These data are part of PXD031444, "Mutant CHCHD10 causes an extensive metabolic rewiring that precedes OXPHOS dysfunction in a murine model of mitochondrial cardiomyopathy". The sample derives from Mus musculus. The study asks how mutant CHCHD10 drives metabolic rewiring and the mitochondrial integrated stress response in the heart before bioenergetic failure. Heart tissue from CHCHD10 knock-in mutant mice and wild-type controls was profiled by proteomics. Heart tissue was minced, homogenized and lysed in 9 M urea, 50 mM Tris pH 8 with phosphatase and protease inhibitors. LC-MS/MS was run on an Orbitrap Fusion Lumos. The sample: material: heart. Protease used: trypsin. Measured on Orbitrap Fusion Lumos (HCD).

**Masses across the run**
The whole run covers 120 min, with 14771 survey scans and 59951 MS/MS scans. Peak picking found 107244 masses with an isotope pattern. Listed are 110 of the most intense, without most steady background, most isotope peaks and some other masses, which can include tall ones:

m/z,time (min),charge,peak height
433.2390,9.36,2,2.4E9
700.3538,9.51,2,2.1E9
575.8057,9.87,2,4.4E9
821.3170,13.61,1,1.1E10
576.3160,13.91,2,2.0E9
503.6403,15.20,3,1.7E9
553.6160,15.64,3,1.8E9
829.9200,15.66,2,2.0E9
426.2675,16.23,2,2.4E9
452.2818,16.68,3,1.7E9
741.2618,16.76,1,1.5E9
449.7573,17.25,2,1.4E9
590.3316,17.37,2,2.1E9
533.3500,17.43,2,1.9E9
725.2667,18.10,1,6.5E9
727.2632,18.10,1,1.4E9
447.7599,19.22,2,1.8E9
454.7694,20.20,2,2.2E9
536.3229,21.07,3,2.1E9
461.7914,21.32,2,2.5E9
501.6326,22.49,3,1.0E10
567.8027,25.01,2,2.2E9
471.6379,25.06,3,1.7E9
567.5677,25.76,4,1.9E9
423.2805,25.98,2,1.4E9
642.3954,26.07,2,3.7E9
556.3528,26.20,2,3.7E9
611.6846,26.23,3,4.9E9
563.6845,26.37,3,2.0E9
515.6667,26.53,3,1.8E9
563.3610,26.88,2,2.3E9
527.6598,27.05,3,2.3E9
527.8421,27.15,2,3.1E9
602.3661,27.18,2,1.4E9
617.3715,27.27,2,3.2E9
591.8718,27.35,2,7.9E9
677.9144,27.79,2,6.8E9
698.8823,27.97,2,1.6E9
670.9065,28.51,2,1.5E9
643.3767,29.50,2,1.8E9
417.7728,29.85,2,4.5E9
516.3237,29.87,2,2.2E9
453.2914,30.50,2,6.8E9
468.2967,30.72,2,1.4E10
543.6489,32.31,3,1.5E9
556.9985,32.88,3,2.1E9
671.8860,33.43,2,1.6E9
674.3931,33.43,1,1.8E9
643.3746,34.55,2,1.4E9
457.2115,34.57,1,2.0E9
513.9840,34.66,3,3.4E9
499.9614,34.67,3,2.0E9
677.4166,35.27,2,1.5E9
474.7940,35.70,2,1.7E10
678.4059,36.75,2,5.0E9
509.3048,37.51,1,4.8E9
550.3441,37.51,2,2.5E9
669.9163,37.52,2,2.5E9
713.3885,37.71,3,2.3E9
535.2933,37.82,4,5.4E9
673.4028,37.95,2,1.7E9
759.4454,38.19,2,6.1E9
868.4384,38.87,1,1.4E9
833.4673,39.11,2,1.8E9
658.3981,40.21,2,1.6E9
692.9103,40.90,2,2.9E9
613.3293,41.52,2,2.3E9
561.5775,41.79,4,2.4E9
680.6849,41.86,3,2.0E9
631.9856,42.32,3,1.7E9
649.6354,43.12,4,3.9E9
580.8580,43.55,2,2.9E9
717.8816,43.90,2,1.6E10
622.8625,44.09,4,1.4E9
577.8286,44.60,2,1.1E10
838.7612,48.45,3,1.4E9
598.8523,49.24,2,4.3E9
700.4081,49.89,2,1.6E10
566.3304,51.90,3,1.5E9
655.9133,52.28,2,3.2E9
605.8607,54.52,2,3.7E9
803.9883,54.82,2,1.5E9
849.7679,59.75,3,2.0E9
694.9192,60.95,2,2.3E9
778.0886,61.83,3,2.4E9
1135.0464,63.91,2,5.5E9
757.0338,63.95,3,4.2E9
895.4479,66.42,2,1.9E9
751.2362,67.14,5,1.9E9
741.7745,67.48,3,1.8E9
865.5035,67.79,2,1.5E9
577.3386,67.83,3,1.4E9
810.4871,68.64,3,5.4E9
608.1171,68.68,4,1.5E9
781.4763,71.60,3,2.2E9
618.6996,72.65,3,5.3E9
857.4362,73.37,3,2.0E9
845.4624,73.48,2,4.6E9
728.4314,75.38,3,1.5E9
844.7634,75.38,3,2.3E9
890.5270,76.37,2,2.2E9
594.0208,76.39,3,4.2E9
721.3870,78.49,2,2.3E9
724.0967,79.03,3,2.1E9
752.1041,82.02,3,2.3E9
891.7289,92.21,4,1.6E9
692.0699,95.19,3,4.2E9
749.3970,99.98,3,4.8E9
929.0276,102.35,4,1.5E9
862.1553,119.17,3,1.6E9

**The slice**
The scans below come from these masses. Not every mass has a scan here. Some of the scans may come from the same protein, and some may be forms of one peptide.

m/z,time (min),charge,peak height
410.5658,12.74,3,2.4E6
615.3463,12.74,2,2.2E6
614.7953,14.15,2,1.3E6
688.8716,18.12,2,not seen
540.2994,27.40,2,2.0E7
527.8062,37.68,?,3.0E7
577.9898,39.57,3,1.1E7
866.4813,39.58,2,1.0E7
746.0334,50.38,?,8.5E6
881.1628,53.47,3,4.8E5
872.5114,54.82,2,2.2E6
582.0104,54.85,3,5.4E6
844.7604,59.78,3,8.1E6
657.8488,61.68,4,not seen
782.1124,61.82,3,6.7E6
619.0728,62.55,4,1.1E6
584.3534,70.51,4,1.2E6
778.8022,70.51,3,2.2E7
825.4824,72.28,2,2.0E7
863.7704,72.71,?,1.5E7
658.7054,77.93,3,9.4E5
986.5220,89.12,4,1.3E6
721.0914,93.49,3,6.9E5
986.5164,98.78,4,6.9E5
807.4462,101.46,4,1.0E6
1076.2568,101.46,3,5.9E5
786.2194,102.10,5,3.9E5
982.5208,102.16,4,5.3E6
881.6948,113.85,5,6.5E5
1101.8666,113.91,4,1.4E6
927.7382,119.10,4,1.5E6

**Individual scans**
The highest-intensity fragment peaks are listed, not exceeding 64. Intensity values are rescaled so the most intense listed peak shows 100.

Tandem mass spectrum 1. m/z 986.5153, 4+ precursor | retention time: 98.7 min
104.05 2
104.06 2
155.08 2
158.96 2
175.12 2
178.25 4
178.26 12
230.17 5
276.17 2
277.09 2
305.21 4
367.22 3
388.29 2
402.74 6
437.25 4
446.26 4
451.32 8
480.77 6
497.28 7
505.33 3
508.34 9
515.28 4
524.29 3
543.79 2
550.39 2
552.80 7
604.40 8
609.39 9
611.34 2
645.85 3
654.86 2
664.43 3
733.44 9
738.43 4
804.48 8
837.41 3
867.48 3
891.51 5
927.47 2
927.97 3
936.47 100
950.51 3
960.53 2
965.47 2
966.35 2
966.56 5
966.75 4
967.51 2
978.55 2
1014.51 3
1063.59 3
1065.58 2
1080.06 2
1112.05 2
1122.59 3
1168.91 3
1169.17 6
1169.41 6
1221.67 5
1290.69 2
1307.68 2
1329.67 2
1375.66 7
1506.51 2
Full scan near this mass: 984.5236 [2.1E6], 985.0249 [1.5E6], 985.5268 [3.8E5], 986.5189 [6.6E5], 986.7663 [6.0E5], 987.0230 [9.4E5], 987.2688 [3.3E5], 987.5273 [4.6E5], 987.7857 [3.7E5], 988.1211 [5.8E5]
Matches: {"(+304.21)-SLVEASSSGVSVLSLC(+57.02)EK(+304.21)GDAMIM(+15.99)EETGK(+304.21)": "85%"}
Protein: Proliferation-associated protein 2G4 (Pa2g4, P50580)
Fragment assignments: {"104.05": "Imm-M", "305.21": "cleaved tag", "451.32": "y1", "505.33": "b2", "508.34": "y2", "604.40": "b3", "609.39": "y3", "733.44": "b4", "738.43": "y4", "804.48": "b5", "867.48": "y5", "891.51": "b6", "950.51": "y6-CH4SO", "960.53": "b7-H2O", "967.51": "y12 2+", "978.55": "b7", "1014.51": "y6", "1063.59": "y7-CH4SO", "1065.58": "b8", "1080.06": "y14-CH4SO 2+", "1112.05": "y14 2+", "1122.59": "b9", "1221.67": "b10", "1290.69": "b11-H2O", "1307.68": "b20 2+", "1329.67": "y9"}

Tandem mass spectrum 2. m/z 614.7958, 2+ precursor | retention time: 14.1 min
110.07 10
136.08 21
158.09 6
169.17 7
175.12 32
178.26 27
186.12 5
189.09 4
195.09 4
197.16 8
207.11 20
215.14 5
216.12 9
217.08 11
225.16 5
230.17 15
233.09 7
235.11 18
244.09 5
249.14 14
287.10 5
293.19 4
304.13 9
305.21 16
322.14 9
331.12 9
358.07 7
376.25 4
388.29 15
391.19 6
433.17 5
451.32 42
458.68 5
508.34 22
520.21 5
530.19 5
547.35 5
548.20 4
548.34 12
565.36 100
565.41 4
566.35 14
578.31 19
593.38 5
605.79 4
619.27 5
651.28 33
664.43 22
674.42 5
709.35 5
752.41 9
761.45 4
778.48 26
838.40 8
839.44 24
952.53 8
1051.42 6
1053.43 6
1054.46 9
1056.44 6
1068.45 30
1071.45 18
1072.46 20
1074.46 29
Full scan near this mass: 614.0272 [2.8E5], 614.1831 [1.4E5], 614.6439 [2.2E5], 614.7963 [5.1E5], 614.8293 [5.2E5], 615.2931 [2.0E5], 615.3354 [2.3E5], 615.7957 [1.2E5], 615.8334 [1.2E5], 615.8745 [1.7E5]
Matches: {"(+304.21)-ASDMETDR": "90%"}
Protein: Cordon-bleu protein-like 1 (Cobll1, Q3UMF0)
Fragment assignments: {"158.09": "y1-NH3", "175.12": "y1", "305.21": "cleaved tag", "376.25": "b1", "391.19": "y3", "578.31": "b3", "605.79": "prec-H2O 2+", "651.28": "y5", "709.35": "b4", "838.40": "b5", "1054.46": "b7"}

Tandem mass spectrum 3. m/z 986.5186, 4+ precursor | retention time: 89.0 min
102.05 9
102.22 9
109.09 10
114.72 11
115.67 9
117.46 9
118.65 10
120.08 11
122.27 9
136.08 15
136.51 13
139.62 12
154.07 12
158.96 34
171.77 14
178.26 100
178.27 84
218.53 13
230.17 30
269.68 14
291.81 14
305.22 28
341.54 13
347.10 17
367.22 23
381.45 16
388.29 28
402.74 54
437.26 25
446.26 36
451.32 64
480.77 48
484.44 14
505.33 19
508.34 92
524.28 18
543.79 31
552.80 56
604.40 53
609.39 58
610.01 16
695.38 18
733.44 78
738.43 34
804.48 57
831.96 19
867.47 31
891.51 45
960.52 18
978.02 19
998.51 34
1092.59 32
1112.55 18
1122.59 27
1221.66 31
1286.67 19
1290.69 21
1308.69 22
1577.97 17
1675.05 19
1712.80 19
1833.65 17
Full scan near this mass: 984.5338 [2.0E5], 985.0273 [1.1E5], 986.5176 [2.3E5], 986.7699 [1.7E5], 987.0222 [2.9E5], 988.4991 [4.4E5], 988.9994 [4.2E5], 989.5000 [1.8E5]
The same precursor as scan 1, but 10 min earlier. A modification may sit on another residue here, which would move the fragments between the two sites. Recurring here: that scan's b6, b9, b10, y1, y2, y3, y4 and y5.
Matches: {"(+304.21)-SLVEASSSGVSVLSLC(+57.02)EK(+304.21)GDAM(+15.99)IMEETGK(+304.21)": "90%", "(+304.21)-SLVEASSSGVSVLSLC(+57.02)EK(+304.21)GDAMIM(+15.99)EETGK(+304.21)": "5%"}
Protein: Proliferation-associated protein 2G4 (Pa2g4, P50580)
Fragment assignments (first sequence): {"102.05": "Imm-E", "305.22": "cleaved tag", "451.32": "y1", "505.33": "b2", "508.34": "y2", "604.40": "b3", "609.39": "y3", "733.44": "b4", "738.43": "y4", "804.48": "b5", "867.47": "y5", "891.51": "b6", "960.52": "b7-H2O", "998.51": "y6", "1122.59": "b9", "1221.66": "b10", "1290.69": "b11-H2O", "1308.69": "b11"}

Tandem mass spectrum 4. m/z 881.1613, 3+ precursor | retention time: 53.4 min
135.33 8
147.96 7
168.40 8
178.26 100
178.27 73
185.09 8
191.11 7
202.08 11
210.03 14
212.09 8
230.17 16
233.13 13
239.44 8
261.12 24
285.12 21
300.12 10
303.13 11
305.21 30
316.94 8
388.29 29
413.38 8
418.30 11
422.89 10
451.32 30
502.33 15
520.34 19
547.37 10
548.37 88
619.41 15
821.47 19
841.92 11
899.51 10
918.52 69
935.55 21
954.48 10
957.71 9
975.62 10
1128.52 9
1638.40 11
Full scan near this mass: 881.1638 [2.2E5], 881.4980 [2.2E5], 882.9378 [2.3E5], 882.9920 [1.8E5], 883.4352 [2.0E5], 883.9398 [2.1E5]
Matches: {"SNTISK(+304.21)PYISNTLPSDAPK(+304.21)": "90%"}
Protein: Cordon-bleu protein-like 1 (Cobll1, Q3UMF0)
Fragment assignments: {"202.08": "b2", "285.12": "b3-H2O", "300.12": "int. PSD", "303.13": "b3", "305.21": "cleaved tag", "451.32": "y1", "548.37": "y2", "619.41": "y3", "821.47": "y5", "918.52": "y6", "935.55": "b6"}

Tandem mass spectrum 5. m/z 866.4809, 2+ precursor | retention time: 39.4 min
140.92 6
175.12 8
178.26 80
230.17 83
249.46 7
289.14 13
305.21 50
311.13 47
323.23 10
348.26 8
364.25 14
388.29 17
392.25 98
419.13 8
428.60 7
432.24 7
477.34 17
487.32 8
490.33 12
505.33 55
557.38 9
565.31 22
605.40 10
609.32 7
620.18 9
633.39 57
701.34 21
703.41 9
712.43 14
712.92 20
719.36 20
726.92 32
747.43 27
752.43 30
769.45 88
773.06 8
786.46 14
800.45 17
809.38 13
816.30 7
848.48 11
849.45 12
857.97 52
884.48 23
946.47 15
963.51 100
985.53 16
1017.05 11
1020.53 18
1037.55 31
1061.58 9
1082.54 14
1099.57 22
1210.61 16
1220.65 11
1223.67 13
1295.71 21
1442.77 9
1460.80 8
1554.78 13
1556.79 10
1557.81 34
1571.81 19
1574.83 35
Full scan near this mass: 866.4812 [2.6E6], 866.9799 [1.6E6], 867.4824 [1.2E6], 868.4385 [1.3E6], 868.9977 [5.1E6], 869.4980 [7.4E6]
Matches: {"(+304.21)-SLQNTDGK(+304.21)FN": "99%"}
Protein: BAG family molecular chaperone regulator 2 (Bag2, Q91YN9)
Fragment assignments: {"305.21": "cleaved tag", "364.25": "a1", "392.25": "b1", "477.34": "a2", "487.32": "b2-H2O", "490.33": "int. GK(+304.21)", "505.33": "b2", "605.40": "a3", "633.39": "b3", "712.43": "y3", "726.92": "b8 2+", "747.43": "b4", "752.43": "y4-NH3", "769.45": "y4", "800.45": "b9 2+", "848.48": "b5", "857.97": "prec-NH3 2+", "884.48": "y5", "946.47": "b6-NH3", "963.51": "b6", "985.53": "y6", "1020.53": "b7", "1082.54": "y7-NH3", "1099.57": "y7", "1210.61": "y8-NH3"}

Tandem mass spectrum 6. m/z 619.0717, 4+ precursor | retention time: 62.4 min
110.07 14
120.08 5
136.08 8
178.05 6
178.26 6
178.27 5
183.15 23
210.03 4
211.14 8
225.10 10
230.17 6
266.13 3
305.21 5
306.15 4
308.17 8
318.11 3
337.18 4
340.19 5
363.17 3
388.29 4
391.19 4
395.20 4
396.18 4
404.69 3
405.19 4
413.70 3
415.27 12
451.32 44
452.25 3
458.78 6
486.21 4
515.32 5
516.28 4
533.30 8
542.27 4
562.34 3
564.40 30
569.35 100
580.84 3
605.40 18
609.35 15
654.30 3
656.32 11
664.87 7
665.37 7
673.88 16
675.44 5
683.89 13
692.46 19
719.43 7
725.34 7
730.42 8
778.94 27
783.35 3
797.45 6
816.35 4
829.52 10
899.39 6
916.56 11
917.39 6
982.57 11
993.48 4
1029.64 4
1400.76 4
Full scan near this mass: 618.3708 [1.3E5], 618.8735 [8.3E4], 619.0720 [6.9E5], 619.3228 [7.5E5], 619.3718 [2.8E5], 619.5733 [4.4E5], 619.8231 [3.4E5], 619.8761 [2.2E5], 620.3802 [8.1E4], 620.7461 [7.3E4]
Matches: {"VAHSFNC(+57.02)TPIEGMLSHQLK(+304.21)": "99%"}
Protein: Proliferation-associated protein 2G4 (Pa2g4, P50580)
Fragment assignments: {"110.07": "Imm-H", "120.08": "Imm-F", "183.15": "int. PI-CO", "211.14": "int. PI", "225.10": "int. HS", "266.13": "int. HQ", "305.21": "cleaved tag", "308.17": "b3", "318.11": "int. EGM", "340.19": "int. PIE", "395.20": "b4", "415.27": "y4 2+", "451.32": "y1", "458.78": "y5 2+", "486.21": "int. HSFN", "515.32": "y6 2+", "542.27": "b5", "564.40": "y2", "580.84": "y7 2+", "609.35": "y8 2+", "656.32": "b6", "664.87": "y9-H2O 2+", "665.37": "y9-NH3 2+", "673.88": "y9 2+", "675.44": "y3-NH3", "692.46": "y3", "730.42": "y10 2+", "778.94": "y11 2+", "816.35": "b7", "829.52": "y4", "899.39": "b8-H2O", "916.56": "y5", "917.39": "b8", "1029.64": "y6"}

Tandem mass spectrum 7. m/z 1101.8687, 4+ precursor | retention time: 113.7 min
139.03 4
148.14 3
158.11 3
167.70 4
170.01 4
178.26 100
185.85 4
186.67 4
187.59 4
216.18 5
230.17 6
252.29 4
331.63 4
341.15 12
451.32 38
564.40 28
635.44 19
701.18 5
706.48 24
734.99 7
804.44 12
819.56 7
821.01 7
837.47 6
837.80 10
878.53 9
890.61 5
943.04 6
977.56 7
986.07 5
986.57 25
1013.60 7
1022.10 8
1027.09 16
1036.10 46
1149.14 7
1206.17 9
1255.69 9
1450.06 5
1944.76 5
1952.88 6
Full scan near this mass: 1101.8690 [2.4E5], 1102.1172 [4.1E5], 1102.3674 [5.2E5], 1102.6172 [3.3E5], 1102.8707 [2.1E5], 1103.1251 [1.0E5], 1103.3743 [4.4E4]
Matches: {"(+304.21)-K(+304.21)K(+304.21)EAVGDDESVPENVLNFDDLTADALAALK(+304.21)": "99%"}
Protein: Serine--tRNA ligase, cytoplasmic (Sars1, P26638)
Fragment assignments: {"341.15": "int. PEN", "451.32": "y1", "564.40": "y2", "635.44": "y3", "706.48": "y4", "734.99": "b5 2+", "804.44": "b14 3+", "819.56": "y5", "821.01": "b7 2+", "837.47": "b15 3+", "837.80": "b15 3+ M+1", "878.53": "b8 2+", "890.61": "y6", "943.04": "b9 2+", "977.56": "b10-H2O 2+", "986.57": "b10 2+", "1027.09": "b11-H2O 2+", "1036.10": "b11 2+", "1149.14": "b13 2+", "1206.17": "b14 2+", "1255.69": "b15 2+"}

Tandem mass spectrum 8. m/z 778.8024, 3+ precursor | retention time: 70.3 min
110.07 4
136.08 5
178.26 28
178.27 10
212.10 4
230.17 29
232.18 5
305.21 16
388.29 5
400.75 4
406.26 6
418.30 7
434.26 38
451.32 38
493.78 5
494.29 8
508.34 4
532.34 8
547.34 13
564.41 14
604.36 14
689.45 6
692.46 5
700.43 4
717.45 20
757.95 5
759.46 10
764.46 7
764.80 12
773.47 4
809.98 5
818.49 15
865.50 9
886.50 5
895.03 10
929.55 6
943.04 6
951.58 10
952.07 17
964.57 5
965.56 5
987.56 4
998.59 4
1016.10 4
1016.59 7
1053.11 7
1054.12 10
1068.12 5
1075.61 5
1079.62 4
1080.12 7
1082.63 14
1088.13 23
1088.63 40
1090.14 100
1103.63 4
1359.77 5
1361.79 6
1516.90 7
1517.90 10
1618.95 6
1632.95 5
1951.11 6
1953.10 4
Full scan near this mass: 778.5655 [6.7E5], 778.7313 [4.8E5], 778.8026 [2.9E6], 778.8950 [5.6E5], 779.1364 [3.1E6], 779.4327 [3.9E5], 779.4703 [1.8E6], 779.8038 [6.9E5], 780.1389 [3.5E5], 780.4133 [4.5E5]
Matches: {"(+304.21)-ELGITPTIIRDEQLK(+304.21)": "99%"}
Protein: Probable aminopeptidase NPEPL1 (Npepl1, Q6NSR8)
Fragment assignments: {"305.21": "cleaved tag", "406.26": "a1", "434.26": "b1", "451.32": "y1", "547.34": "b2", "564.41": "y2", "604.36": "b3", "689.45": "a4", "692.46": "y3", "717.45": "b4", "818.49": "b5", "998.59": "b7-H2O", "1016.59": "b7", "1075.61": "y6-NH3", "1516.90": "y10", "1517.90": "y10 M+1"}

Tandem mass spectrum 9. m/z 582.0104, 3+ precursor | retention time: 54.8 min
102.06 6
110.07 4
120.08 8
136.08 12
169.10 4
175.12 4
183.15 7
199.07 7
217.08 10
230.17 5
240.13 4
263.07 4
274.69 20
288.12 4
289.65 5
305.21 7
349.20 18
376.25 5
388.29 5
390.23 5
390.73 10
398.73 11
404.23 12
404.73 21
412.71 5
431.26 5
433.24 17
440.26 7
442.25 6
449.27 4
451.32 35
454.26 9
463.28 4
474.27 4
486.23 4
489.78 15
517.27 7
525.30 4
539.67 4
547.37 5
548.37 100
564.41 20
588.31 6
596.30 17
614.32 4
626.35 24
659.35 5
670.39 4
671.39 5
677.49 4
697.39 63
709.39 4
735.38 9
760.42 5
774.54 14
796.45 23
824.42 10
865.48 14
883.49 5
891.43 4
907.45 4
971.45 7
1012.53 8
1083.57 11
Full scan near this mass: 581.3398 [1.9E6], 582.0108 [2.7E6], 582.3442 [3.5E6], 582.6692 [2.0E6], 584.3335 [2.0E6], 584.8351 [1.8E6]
Matches: {"(+304.21)-ASYAVSEAIPK(+304.21)": "99%"}
Protein: Xaa-Pro aminopeptidase 1 (Xpnpep1, Q6P1B1)
Fragment assignments: {"102.06": "Imm-E", "136.08": "Imm-Y", "199.07": "int. SE-H2O", "217.08": "int. SE", "274.69": "y2 2+", "288.12": "int. SEA", "305.21": "cleaved tag", "376.25": "b1", "451.32": "y1", "463.28": "b2", "548.37": "y2", "626.35": "b3", "697.39": "b4", "796.45": "b5", "865.48": "b6-H2O", "883.49": "b6", "1012.53": "b7", "1083.57": "b8"}
Probably co-isolated: (+304.21)-GSM(+15.99)IDM(+15.99)PLLK(+304.21)/3 at m/z 582.33, with b2 449.27, y2 564.41, b3 596.30, y3 677.49, b4 709.39, y4 774.54, b5 824.42, b6 971.45

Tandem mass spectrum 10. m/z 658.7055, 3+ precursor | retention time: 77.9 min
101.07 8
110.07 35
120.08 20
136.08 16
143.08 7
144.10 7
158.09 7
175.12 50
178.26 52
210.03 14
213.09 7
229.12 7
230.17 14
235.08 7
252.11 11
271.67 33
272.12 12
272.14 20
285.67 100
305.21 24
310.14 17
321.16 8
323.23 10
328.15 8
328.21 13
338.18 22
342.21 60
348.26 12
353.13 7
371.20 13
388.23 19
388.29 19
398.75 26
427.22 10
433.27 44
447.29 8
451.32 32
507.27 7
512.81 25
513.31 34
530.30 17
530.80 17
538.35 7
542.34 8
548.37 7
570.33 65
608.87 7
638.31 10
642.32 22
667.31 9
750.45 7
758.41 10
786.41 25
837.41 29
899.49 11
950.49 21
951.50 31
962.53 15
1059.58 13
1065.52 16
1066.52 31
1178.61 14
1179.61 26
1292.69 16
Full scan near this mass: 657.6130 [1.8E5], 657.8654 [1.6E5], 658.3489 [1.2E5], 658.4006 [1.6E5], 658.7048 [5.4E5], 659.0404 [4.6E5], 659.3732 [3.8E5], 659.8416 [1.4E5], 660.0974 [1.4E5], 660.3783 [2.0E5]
Matches: {"(+304.21)-QHLLLDLGLEAEYR": "99%"}
Protein: Xaa-Pro aminopeptidase 1 (Xpnpep1, Q6P1B1)
Fragment assignments: {"101.07": "Imm-Q", "110.07": "Imm-H", "136.08": "Imm-Y", "158.09": "y1-NH3", "175.12": "y1", "229.12": "int. LD", "285.67": "b2 2+", "305.21": "cleaved tag", "321.16": "y2-NH3", "338.18": "y2", "342.21": "b3 2+", "398.75": "b4 2+", "433.27": "b1", "512.81": "b6 2+", "542.34": "a2", "570.33": "b2", "667.31": "y5", "837.41": "y7", "950.49": "y8", "1065.52": "y9", "1178.61": "y10"}

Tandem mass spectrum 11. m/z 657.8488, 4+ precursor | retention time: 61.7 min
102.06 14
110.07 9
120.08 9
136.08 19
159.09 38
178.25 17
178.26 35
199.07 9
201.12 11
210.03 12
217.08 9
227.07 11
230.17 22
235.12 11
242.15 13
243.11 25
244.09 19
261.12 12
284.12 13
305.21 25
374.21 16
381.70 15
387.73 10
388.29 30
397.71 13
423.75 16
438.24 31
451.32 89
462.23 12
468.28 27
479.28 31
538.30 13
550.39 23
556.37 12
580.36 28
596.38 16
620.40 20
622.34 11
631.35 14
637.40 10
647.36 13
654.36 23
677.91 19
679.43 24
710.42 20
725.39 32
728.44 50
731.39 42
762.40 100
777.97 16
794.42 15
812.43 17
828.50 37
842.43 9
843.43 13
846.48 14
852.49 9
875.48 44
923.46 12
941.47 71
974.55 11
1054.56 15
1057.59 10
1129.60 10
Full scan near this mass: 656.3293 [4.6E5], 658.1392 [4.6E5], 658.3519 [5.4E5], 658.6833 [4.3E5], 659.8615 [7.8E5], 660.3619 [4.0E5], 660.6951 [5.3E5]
Matches: {"(+304.21)-YHAAVLTNSAEWEAAC(+57.02)VK(+304.21)": "99%"}
Protein: Probable aminopeptidase NPEPL1 (Npepl1, Q6NSR8)
Fragment assignments: {"102.06": "Imm-E", "110.07": "Imm-H", "136.08": "Imm-Y", "159.09": "Imm-W", "242.15": "int. AAV", "305.21": "cleaved tag", "374.21": "b4 2+", "423.75": "b5 2+", "451.32": "y1", "468.28": "b1", "550.39": "y2", "622.34": "b9-H2O 2+", "631.35": "b9 2+", "710.42": "y3", "731.39": "b11 2+", "846.48": "b5", "852.49": "y5"}
Probably co-isolated: (+304.21)-SSPADLVTVTDQK(+304.21)VEK(+304.21)/4 at m/z 658.14, with b2 479.28, y2 580.36, b4 647.36, y3 679.43, b5 762.40, b6 875.48, b7 974.55

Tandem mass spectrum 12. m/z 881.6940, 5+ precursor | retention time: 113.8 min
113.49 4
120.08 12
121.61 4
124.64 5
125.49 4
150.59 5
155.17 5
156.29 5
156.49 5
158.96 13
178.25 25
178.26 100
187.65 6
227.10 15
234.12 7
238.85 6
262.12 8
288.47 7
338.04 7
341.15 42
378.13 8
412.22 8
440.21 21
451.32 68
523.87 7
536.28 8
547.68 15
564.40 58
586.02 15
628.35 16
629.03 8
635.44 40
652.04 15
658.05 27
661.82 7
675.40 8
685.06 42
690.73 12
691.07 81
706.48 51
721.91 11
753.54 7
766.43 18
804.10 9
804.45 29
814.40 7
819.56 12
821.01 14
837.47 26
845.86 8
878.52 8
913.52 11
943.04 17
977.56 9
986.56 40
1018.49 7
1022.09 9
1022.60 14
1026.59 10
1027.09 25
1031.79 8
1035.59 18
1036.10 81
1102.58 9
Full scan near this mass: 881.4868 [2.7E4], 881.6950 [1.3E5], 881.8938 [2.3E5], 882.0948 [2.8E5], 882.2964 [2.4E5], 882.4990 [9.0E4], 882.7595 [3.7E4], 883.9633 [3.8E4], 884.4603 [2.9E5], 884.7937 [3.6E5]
Same neutral mass as scan 7, in a different charge state and at about the same time. Shared peaks include that scan's b11 2+, b14 3+, b15 3+, y1, y2, y3, y4 and y5.
Matches: {"(+304.21)-K(+304.21)K(+304.21)EAVGDDESVPENVLNFDDLTADALAALK(+304.21)": "90%"}
Protein: Serine--tRNA ligase, cytoplasmic (Sars1, P26638)
Fragment assignments: {"120.08": "Imm-F", "227.10": "int. PE", "234.12": "int. NF-CO", "262.12": "int. NF", "341.15": "int. PEN", "378.13": "int. FDD", "440.21": "int. VPEN", "451.32": "y1", "547.68": "b7 3+", "564.40": "y2", "586.02": "b8 3+", "629.03": "b9 3+", "635.44": "y3", "658.05": "b10 3+", "691.07": "b11 3+", "706.48": "y4", "766.43": "b13 3+", "804.45": "b14 3+", "819.56": "y5", "821.01": "b7 2+", "837.47": "b15 3+", "878.52": "b8 2+", "943.04": "b9 2+", "977.56": "b10-H2O 2+", "986.56": "b10 2+", "1027.09": "b11-H2O 2+", "1036.10": "b11 2+"}

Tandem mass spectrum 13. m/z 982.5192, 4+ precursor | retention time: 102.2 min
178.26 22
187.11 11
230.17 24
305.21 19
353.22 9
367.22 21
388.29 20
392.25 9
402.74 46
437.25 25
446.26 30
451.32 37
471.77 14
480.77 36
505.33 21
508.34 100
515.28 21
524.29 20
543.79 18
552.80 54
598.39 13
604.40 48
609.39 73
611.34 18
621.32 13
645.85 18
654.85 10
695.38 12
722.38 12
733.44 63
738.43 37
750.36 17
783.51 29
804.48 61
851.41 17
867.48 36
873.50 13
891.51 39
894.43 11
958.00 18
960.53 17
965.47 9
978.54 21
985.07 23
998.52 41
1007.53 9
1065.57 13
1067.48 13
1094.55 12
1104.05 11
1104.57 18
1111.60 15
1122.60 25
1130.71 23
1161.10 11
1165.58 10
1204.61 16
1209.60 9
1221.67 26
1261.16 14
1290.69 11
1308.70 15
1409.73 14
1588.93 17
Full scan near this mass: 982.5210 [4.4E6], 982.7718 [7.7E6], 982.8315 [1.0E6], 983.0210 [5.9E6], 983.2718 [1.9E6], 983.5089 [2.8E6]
Compared with scan 1, the neutral mass is about 15.98 Da lighter. Recurring here: scan 1's b8, b9, b10, y1, y2, y3, y4 and y5. Moved by the same mass, divided by the ion's charge: scan 1's y6 to 998.52, y14 2+ to 1104.05.
Matches: {"(+304.21)-SLVEASSSGVSVLSLC(+57.02)EK(+304.21)GDAMIMEETGK(+304.21)": "99%"}
Protein: Proliferation-associated protein 2G4 (Pa2g4, P50580)
Fragment assignments: {"187.11": "int. VS", "305.21": "cleaved tag", "392.25": "b1", "451.32": "y1", "505.33": "b2", "508.34": "y2", "604.40": "b3", "609.39": "y3", "722.38": "int. C(+57.02)EK(+304.21)", "733.44": "b4", "738.43": "y4", "804.48": "b5", "867.48": "y5", "873.50": "b6-H2O", "891.51": "b6", "960.53": "b7-H2O", "978.54": "b7", "998.52": "y6", "1065.57": "b8", "1104.05": "y14 2+", "1111.60": "y7", "1122.60": "b9", "1221.67": "b10", "1290.69": "b11-H2O", "1308.70": "b11"}

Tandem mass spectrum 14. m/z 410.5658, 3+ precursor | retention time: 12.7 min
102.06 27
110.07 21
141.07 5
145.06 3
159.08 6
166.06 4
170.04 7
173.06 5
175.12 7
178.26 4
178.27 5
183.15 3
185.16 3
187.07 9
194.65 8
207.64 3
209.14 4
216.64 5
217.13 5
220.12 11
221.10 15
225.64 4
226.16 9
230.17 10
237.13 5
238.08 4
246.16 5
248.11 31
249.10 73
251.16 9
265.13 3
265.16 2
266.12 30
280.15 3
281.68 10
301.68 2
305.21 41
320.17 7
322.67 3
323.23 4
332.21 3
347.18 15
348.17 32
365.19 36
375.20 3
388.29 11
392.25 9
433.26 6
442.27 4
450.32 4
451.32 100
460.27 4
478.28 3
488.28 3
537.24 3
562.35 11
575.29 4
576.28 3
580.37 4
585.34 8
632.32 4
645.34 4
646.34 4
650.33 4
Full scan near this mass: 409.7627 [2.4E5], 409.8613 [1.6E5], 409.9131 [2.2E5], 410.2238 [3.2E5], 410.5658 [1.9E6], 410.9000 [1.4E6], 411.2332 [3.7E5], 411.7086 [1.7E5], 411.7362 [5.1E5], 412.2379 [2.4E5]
Matches: {"QHVIDGEK(+304.21)": "98%"}
Protein: Proliferation-associated protein 2G4 (Pa2g4, P50580)
Fragment assignments: {"102.06": "Imm-E", "110.07": "Imm-H", "145.06": "int. DG-CO", "159.08": "int. GE-CO", "173.06": "int. DG", "187.07": "int. GE", "209.14": "int. HV-CO", "226.16": "y1 2+", "237.13": "int. HV", "248.11": "b2-H2O", "249.10": "b2-NH3", "266.12": "b2", "281.68": "y2-H2O 2+", "305.21": "cleaved tag", "347.18": "b3-H2O", "348.17": "b3-NH3", "365.19": "b3", "433.26": "y5 2+", "451.32": "y1", "460.27": "b4-H2O", "478.28": "b4", "562.35": "y2-H2O", "575.29": "b5-H2O", "576.28": "b5-NH3", "580.37": "y2", "632.32": "b6-H2O", "650.33": "b6"}

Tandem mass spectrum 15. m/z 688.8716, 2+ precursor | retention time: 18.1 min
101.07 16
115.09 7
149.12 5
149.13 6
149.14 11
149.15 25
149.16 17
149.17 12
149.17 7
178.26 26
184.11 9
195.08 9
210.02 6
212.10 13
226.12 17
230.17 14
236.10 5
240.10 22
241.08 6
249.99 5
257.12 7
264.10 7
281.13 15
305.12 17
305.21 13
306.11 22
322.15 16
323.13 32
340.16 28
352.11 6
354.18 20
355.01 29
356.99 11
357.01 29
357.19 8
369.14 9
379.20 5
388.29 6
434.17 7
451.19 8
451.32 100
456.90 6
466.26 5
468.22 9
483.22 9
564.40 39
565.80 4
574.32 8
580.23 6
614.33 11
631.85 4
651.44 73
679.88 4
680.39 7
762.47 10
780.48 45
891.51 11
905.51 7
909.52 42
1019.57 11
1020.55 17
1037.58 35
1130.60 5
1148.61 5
Matches: {"NPQQEESLK(+304.21)": "99%"}
Protein: BAG family molecular chaperone regulator 2 (Bag2, Q91YN9)
Fragment assignments: {"101.07": "Imm-Q", "184.11": "a2", "195.08": "b2-NH3", "212.10": "b2", "226.12": "int. PQ", "257.12": "int. QQ", "305.21": "cleaved tag", "322.15": "b3-H2O", "323.13": "b3-NH3", "340.16": "b3", "354.18": "int. PQQ", "451.19": "b4-NH3", "451.32": "y1", "468.22": "b4", "483.22": "int. PQQE", "564.40": "y2", "574.32": "y7-H2O 2+", "580.23": "b5-NH3", "631.85": "y8 2+", "651.44": "y3", "762.47": "y4-H2O", "780.48": "y4", "891.51": "y5-H2O", "909.52": "y5", "1019.57": "y6-H2O", "1020.55": "y6-NH3", "1037.58": "y6", "1148.61": "y7-NH3"}

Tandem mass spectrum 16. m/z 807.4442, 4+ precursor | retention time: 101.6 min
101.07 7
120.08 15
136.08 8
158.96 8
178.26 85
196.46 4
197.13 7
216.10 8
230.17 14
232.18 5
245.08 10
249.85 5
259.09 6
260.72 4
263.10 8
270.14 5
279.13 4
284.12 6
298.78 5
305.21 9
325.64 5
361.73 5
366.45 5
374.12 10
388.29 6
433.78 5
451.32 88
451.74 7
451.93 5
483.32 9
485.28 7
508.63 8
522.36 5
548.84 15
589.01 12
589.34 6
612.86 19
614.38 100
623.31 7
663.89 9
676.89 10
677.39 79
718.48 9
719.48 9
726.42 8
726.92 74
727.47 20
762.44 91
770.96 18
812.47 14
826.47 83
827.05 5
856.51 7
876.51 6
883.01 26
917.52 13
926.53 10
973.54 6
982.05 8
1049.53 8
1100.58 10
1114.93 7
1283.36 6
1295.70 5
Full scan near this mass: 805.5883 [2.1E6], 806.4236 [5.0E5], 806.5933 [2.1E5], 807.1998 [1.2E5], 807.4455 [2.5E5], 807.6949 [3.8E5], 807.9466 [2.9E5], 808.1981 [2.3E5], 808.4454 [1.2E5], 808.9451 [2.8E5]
Matches: {"(+304.21)-K(+304.21)EVMQEVAQLSQFDEELYK(+304.21)": "99%"}
Protein: Serine--tRNA ligase, cytoplasmic (Sars1, P26638)
Fragment assignments: {"101.07": "Imm-Q", "120.08": "Imm-F", "136.08": "Imm-Y", "216.10": "int. SQ", "245.08": "int. DE", "259.09": "int. EE", "263.10": "int. FD", "305.21": "cleaved tag", "374.12": "int. DEE", "433.78": "b2 2+", "451.32": "y1", "483.32": "b3 2+", "548.84": "b4 2+", "612.86": "b5 2+", "614.38": "y2", "623.31": "y18 4+", "677.39": "b6 2+", "726.92": "b7 2+", "727.47": "y3", "762.44": "b8 2+", "826.47": "b9 2+", "856.51": "y4", "883.01": "b10 2+", "917.52": "b11-H2O 2+", "926.53": "b11 2+", "982.05": "b12-NH3 2+", "1100.58": "y6"}

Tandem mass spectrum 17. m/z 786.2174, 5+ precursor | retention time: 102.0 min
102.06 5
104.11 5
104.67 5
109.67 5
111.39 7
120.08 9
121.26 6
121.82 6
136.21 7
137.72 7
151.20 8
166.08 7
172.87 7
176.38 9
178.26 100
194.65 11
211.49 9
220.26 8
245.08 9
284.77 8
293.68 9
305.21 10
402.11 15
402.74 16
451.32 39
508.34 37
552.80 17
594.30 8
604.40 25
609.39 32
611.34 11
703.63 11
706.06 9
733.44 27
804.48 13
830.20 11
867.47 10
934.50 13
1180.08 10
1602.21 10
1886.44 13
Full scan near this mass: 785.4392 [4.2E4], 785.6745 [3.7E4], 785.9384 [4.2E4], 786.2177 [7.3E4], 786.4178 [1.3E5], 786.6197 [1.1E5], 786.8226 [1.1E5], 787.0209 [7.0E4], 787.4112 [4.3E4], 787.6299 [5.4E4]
Same neutral mass as scan 13, in a different charge state and at about the same time. Shared peaks include scan 13's b3, b4, b5, y1, y2, y3 and y5.
Matches: {"(+304.21)-SLVEASSSGVSVLSLC(+57.02)EK(+304.21)GDAMIMEETGK(+304.21)": "90%"}
Protein: Proliferation-associated protein 2G4 (Pa2g4, P50580)
Fragment assignments: {"102.06": "Imm-E", "305.21": "cleaved tag", "451.32": "y1", "508.34": "y2", "604.40": "b3", "609.39": "y3", "733.44": "b4", "804.48": "b5", "867.47": "y5"}

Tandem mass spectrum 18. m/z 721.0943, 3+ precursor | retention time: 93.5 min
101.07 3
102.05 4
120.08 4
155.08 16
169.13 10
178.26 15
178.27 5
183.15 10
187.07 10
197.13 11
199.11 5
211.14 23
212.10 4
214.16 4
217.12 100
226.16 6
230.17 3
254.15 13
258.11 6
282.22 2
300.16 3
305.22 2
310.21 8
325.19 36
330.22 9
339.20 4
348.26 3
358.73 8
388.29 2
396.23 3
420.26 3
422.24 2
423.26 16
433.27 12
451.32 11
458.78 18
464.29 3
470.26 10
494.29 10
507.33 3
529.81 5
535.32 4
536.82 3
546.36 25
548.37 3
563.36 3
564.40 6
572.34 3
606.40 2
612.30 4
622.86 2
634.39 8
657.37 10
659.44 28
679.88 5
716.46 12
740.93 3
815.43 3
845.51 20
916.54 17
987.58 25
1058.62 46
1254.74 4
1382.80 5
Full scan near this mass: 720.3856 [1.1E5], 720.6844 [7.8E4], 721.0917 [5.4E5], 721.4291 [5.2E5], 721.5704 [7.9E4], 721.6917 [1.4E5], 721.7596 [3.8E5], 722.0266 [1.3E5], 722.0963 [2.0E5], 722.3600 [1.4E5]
Matches: {"(+304.21)-QILGEAAAPVQPLVPGVPT": "99%"}
Protein: ATP-binding cassette sub-family D member 1 (Abcd1, P48410)
Fragment assignments: {"101.07": "Imm-Q", "102.05": "y1-H2O", "155.08": "int. PG", "169.13": "int. PV-CO", "183.15": "int. PL-CO", "187.07": "int. GE", "197.13": "int. PV", "199.11": "y2-H2O", "211.14": "int. PL", "217.12": "y2", "254.15": "int. VPG", "258.11": "int. GEA", "300.16": "int. LGE", "305.22": "cleaved tag", "310.21": "int. PLV", "325.19": "int. PVQ", "339.20": "int. QPL", "396.23": "int. APVQ", "422.24": "int. PVQP", "433.27": "b1", "464.29": "int. PLVPG", "470.26": "y5", "535.32": "int. PVQPL", "546.36": "b2", "563.36": "int. PLVPGV", "634.39": "int. PVQPLV", "659.44": "b3", "716.46": "b4", "845.51": "b5", "916.54": "b6", "987.58": "b7", "1058.62": "b8", "1254.74": "b10", "1382.80": "b11"}

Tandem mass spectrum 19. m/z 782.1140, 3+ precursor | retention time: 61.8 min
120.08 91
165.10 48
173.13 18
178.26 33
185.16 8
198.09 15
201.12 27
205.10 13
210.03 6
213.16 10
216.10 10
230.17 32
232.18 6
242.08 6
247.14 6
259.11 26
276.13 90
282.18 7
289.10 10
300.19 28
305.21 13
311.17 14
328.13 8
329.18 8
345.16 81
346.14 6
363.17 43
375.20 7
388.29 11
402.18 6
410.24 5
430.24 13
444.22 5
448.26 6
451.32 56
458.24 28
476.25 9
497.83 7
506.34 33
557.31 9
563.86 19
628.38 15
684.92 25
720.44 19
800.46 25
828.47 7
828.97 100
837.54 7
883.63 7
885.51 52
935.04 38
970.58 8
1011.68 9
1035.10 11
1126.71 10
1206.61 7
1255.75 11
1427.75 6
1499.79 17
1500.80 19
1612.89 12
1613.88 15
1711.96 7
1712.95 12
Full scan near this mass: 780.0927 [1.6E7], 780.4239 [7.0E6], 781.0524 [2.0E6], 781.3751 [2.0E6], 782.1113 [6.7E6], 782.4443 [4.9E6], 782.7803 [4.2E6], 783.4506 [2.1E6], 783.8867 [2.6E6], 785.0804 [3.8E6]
Matches: {"FQSIVIGC(+57.02)ALEDQK(+304.21)K(+304.21)": "99%"}
Protein: BAG family molecular chaperone regulator 2 (Bag2, Q91YN9)
Fragment assignments: {"120.08": "Imm-F", "173.13": "int. SI-CO", "185.16": "int. IV-CO", "198.09": "int. QS-H2O", "201.12": "int. SI", "213.16": "int. IV", "216.10": "int. QS", "259.11": "b2-NH3", "276.13": "b2", "282.18": "int. SIV-H2O", "289.10": "int. GC(+57.02)A", "300.19": "int. SIV", "305.21": "cleaved tag", "311.17": "int. QSI-H2O", "329.18": "int. QSI", "345.16": "b3-H2O", "346.14": "b3-NH3", "363.17": "b3", "402.18": "int. IGC(+57.02)A", "448.26": "a4", "451.32": "y1", "458.24": "b4-H2O", "476.25": "b4", "497.83": "y3-NH3 2+", "506.34": "y3 2+", "557.31": "b5-H2O", "563.86": "y4 2+", "628.38": "y5 2+", "684.92": "y6 2+", "720.44": "y7 2+", "800.46": "y8 2+", "828.97": "y9 2+", "883.63": "y2", "885.51": "y10 2+", "935.04": "y11 2+", "1011.68": "y3", "1035.10": "y13 2+", "1126.71": "y4", "1255.75": "y5"}

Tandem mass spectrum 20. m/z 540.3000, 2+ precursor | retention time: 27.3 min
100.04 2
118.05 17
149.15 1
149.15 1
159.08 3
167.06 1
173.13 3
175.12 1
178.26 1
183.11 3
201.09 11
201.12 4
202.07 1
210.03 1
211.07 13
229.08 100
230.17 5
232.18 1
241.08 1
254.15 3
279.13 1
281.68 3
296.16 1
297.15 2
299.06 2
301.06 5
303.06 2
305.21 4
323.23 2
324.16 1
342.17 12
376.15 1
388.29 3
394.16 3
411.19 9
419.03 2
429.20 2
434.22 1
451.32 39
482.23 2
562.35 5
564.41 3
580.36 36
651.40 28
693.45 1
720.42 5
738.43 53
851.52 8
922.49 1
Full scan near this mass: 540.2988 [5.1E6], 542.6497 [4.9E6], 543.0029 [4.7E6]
Matches: {"(+42.01)-ADSAELK(+304.21)": "95%"}
Protein: E3 SUMO-protein ligase PIAS1 (Pias1, O88907)
Fragment assignments: {"159.08": "int. SA", "201.09": "a2", "211.07": "b2-H2O", "229.08": "b2", "305.21": "cleaved tag", "451.32": "y1", "564.41": "y2", "693.45": "y3", "851.52": "y5"}

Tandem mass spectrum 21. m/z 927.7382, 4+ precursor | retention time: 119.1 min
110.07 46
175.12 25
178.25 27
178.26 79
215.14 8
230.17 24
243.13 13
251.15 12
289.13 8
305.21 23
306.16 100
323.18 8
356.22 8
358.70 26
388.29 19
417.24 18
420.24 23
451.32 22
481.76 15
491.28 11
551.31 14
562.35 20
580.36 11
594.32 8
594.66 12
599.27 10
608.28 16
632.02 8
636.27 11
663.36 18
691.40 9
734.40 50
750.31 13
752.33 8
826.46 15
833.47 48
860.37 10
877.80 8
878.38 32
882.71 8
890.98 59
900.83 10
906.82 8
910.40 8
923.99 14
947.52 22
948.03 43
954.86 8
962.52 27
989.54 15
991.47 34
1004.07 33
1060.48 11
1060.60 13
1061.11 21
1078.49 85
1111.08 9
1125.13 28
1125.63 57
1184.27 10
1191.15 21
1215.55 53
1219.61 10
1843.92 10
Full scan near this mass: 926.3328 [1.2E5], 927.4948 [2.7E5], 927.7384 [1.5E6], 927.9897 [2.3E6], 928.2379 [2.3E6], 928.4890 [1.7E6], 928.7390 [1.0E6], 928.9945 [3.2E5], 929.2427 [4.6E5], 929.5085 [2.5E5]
Matches: {"(+304.21)-DAATAVEQEK(+304.21)EILLEMIHSIQNSQDMR": "99%"}
Protein: BAG family molecular chaperone regulator 2 (Bag2, Q91YN9)
Fragment assignments: {"110.07": "Imm-H", "175.12": "y1", "215.14": "int. EI-CO", "243.13": "int. EI", "251.15": "int. IH", "289.13": "y2-NH3", "305.21": "cleaved tag", "306.16": "y2", "356.22": "int. EIL", "420.24": "b1", "491.28": "b2", "562.35": "int. EK(+304.21)", "599.27": "y10-H2O 2+", "608.28": "y10 2+", "636.27": "y5", "663.36": "b4", "734.40": "b5", "750.31": "y6", "826.46": "b10 2+", "833.47": "b6", "860.37": "y7-H2O", "878.38": "y7", "890.98": "b11 2+", "947.52": "b12 2+", "948.03": "b12 2+ M+1", "962.52": "b7", "991.47": "y8", "1004.07": "b13 2+", "1060.48": "y9-H2O", "1060.60": "b14 2+", "1061.11": "b14 2+ M+1", "1078.49": "y9", "1125.13": "b15 2+", "1125.63": "b15 2+ M+1", "1215.55": "y10", "1219.61": "b9"}

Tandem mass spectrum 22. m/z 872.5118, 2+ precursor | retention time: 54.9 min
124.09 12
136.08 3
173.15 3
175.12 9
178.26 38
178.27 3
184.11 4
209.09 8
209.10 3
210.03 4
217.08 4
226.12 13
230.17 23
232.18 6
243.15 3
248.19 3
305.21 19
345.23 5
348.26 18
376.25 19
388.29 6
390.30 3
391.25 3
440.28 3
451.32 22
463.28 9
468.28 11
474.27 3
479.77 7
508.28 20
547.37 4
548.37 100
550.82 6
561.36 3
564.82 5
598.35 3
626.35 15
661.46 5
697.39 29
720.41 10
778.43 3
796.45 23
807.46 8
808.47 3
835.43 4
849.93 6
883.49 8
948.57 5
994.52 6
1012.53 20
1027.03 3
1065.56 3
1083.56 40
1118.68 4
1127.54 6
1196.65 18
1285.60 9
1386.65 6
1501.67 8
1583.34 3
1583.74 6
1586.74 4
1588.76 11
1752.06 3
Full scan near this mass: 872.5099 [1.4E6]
Same neutral mass as scan 9, in a different charge state and at about the same time. The peaks in common include that scan's b3, b4, b5, b6, b7, b8, y1 and y2.
Matches: {"(+304.21)-ASYAVSEAIPK(+304.21)": "99%"}
Protein: Xaa-Pro aminopeptidase 1 (Xpnpep1, Q6P1B1)
Fragment assignments: {"136.08": "Imm-Y", "217.08": "int. SE", "305.21": "cleaved tag", "348.26": "a1", "376.25": "b1", "451.32": "y1", "463.28": "b2", "548.37": "y2", "598.35": "a3", "626.35": "b3", "661.46": "y3", "697.39": "b4", "796.45": "b5", "883.49": "b6", "948.57": "y6", "994.52": "b7-H2O", "1012.53": "b7", "1065.56": "b8-H2O", "1083.56": "b8", "1118.68": "y8", "1196.65": "b9"}

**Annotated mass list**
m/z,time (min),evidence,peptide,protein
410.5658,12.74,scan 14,QHVIDGEK(+304.21),Pa2g4
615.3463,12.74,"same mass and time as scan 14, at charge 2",QHVIDGEK(+304.21),Pa2g4
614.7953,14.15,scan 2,(+304.21)-ASDMETDR,Cobll1
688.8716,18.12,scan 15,NPQQEESLK(+304.21),Bag2
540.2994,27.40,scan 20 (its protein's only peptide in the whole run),(+42.01)-ADSAELK(+304.21),Pias1 (rests on one peptide)
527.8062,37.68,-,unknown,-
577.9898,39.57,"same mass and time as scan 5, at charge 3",(+304.21)-SLQNTDGK(+304.21)FN,Bag2
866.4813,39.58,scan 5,(+304.21)-SLQNTDGK(+304.21)FN,Bag2
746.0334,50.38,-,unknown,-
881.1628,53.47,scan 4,SNTISK(+304.21)PYISNTLPSDAPK(+304.21),Cobll1
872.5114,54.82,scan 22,(+304.21)-ASYAVSEAIPK(+304.21),Xpnpep1
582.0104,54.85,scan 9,(+304.21)-ASYAVSEAIPK(+304.21),Xpnpep1
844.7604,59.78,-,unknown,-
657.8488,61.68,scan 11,(+304.21)-YHAAVLTNSAEWEAAC(+57.02)VK(+304.21),Npepl1
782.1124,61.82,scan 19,FQSIVIGC(+57.02)ALEDQK(+304.21)K(+304.21),Bag2
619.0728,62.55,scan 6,VAHSFNC(+57.02)TPIEGMLSHQLK(+304.21),Pa2g4
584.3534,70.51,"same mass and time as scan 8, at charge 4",(+304.21)-ELGITPTIIRDEQLK(+304.21),Npepl1
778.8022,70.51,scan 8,(+304.21)-ELGITPTIIRDEQLK(+304.21),Npepl1
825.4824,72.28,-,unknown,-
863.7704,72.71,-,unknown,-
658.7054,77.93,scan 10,(+304.21)-QHLLLDLGLEAEYR,Xpnpep1
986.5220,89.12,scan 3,(+304.21)-SLVEASSSGVSVLSLC(+57.02)EK(+304.21)GDAM(+15.99)IMEETGK(+304.21) (site uncertain),Pa2g4
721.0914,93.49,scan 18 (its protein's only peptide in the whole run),(+304.21)-QILGEAAAPVQPLVPGVPT,Abcd1 (rests on one peptide)
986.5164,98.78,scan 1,(+304.21)-SLVEASSSGVSVLSLC(+57.02)EK(+304.21)GDAMIM(+15.99)EETGK(+304.21),Pa2g4
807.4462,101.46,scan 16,(+304.21)-K(+304.21)EVMQEVAQLSQFDEELYK(+304.21),Sars1
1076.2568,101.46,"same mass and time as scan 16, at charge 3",(+304.21)-K(+304.21)EVMQEVAQLSQFDEELYK(+304.21),Sars1
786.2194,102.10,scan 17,(+304.21)-SLVEASSSGVSVLSLC(+57.02)EK(+304.21)GDAMIMEETGK(+304.21),Pa2g4
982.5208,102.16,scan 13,(+304.21)-SLVEASSSGVSVLSLC(+57.02)EK(+304.21)GDAMIMEETGK(+304.21),Pa2g4
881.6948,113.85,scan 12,(+304.21)-K(+304.21)K(+304.21)EAVGDDESVPENVLNFDDLTADALAALK(+304.21),Sars1
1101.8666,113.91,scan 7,(+304.21)-K(+304.21)K(+304.21)EAVGDDESVPENVLNFDDLTADALAALK(+304.21),Sars1
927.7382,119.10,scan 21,(+304.21)-DAATAVEQEK(+304.21)EILLEMIHSIQNSQDMR,Bag2

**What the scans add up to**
- Scans 1, 3, 6, 13, 14 and 17: 3 peptides of Proliferation-associated protein 2G4 (Pa2g4, P50580). These scans cover residues 34-62 and 173-199 of its 394 residues.
- Scans 2 and 4: 2 peptides of Cordon-bleu protein-like 1 (Cobll1, Q3UMF0). These scans cover residues 317-335 and 636-643 of its 1273 residues.
- Scans 5, 15, 19 and 21: 4 peptides of BAG family molecular chaperone regulator 2 (Bag2, Q91YN9). These scans cover residues 44-70, 103-111, 155-169 and 201-210 of its 210 residues.
- Scans 7, 12 and 16: 2 peptides of Serine--tRNA ligase, cytoplasmic (Sars1, P26638). These scans cover residues 70-99 and 231-249 of its 512 residues.
- Scans 8 and 11: 2 peptides of Probable aminopeptidase NPEPL1 (Npepl1, Q6NSR8). These scans cover residues 207-221 and 382-399 of its 524 residues.
- Scans 9, 10 and 22: 2 peptides of Xaa-Pro aminopeptidase 1 (Xpnpep1, Q6P1B1). These scans cover residues 249-262 and 294-304 of its 623 residues.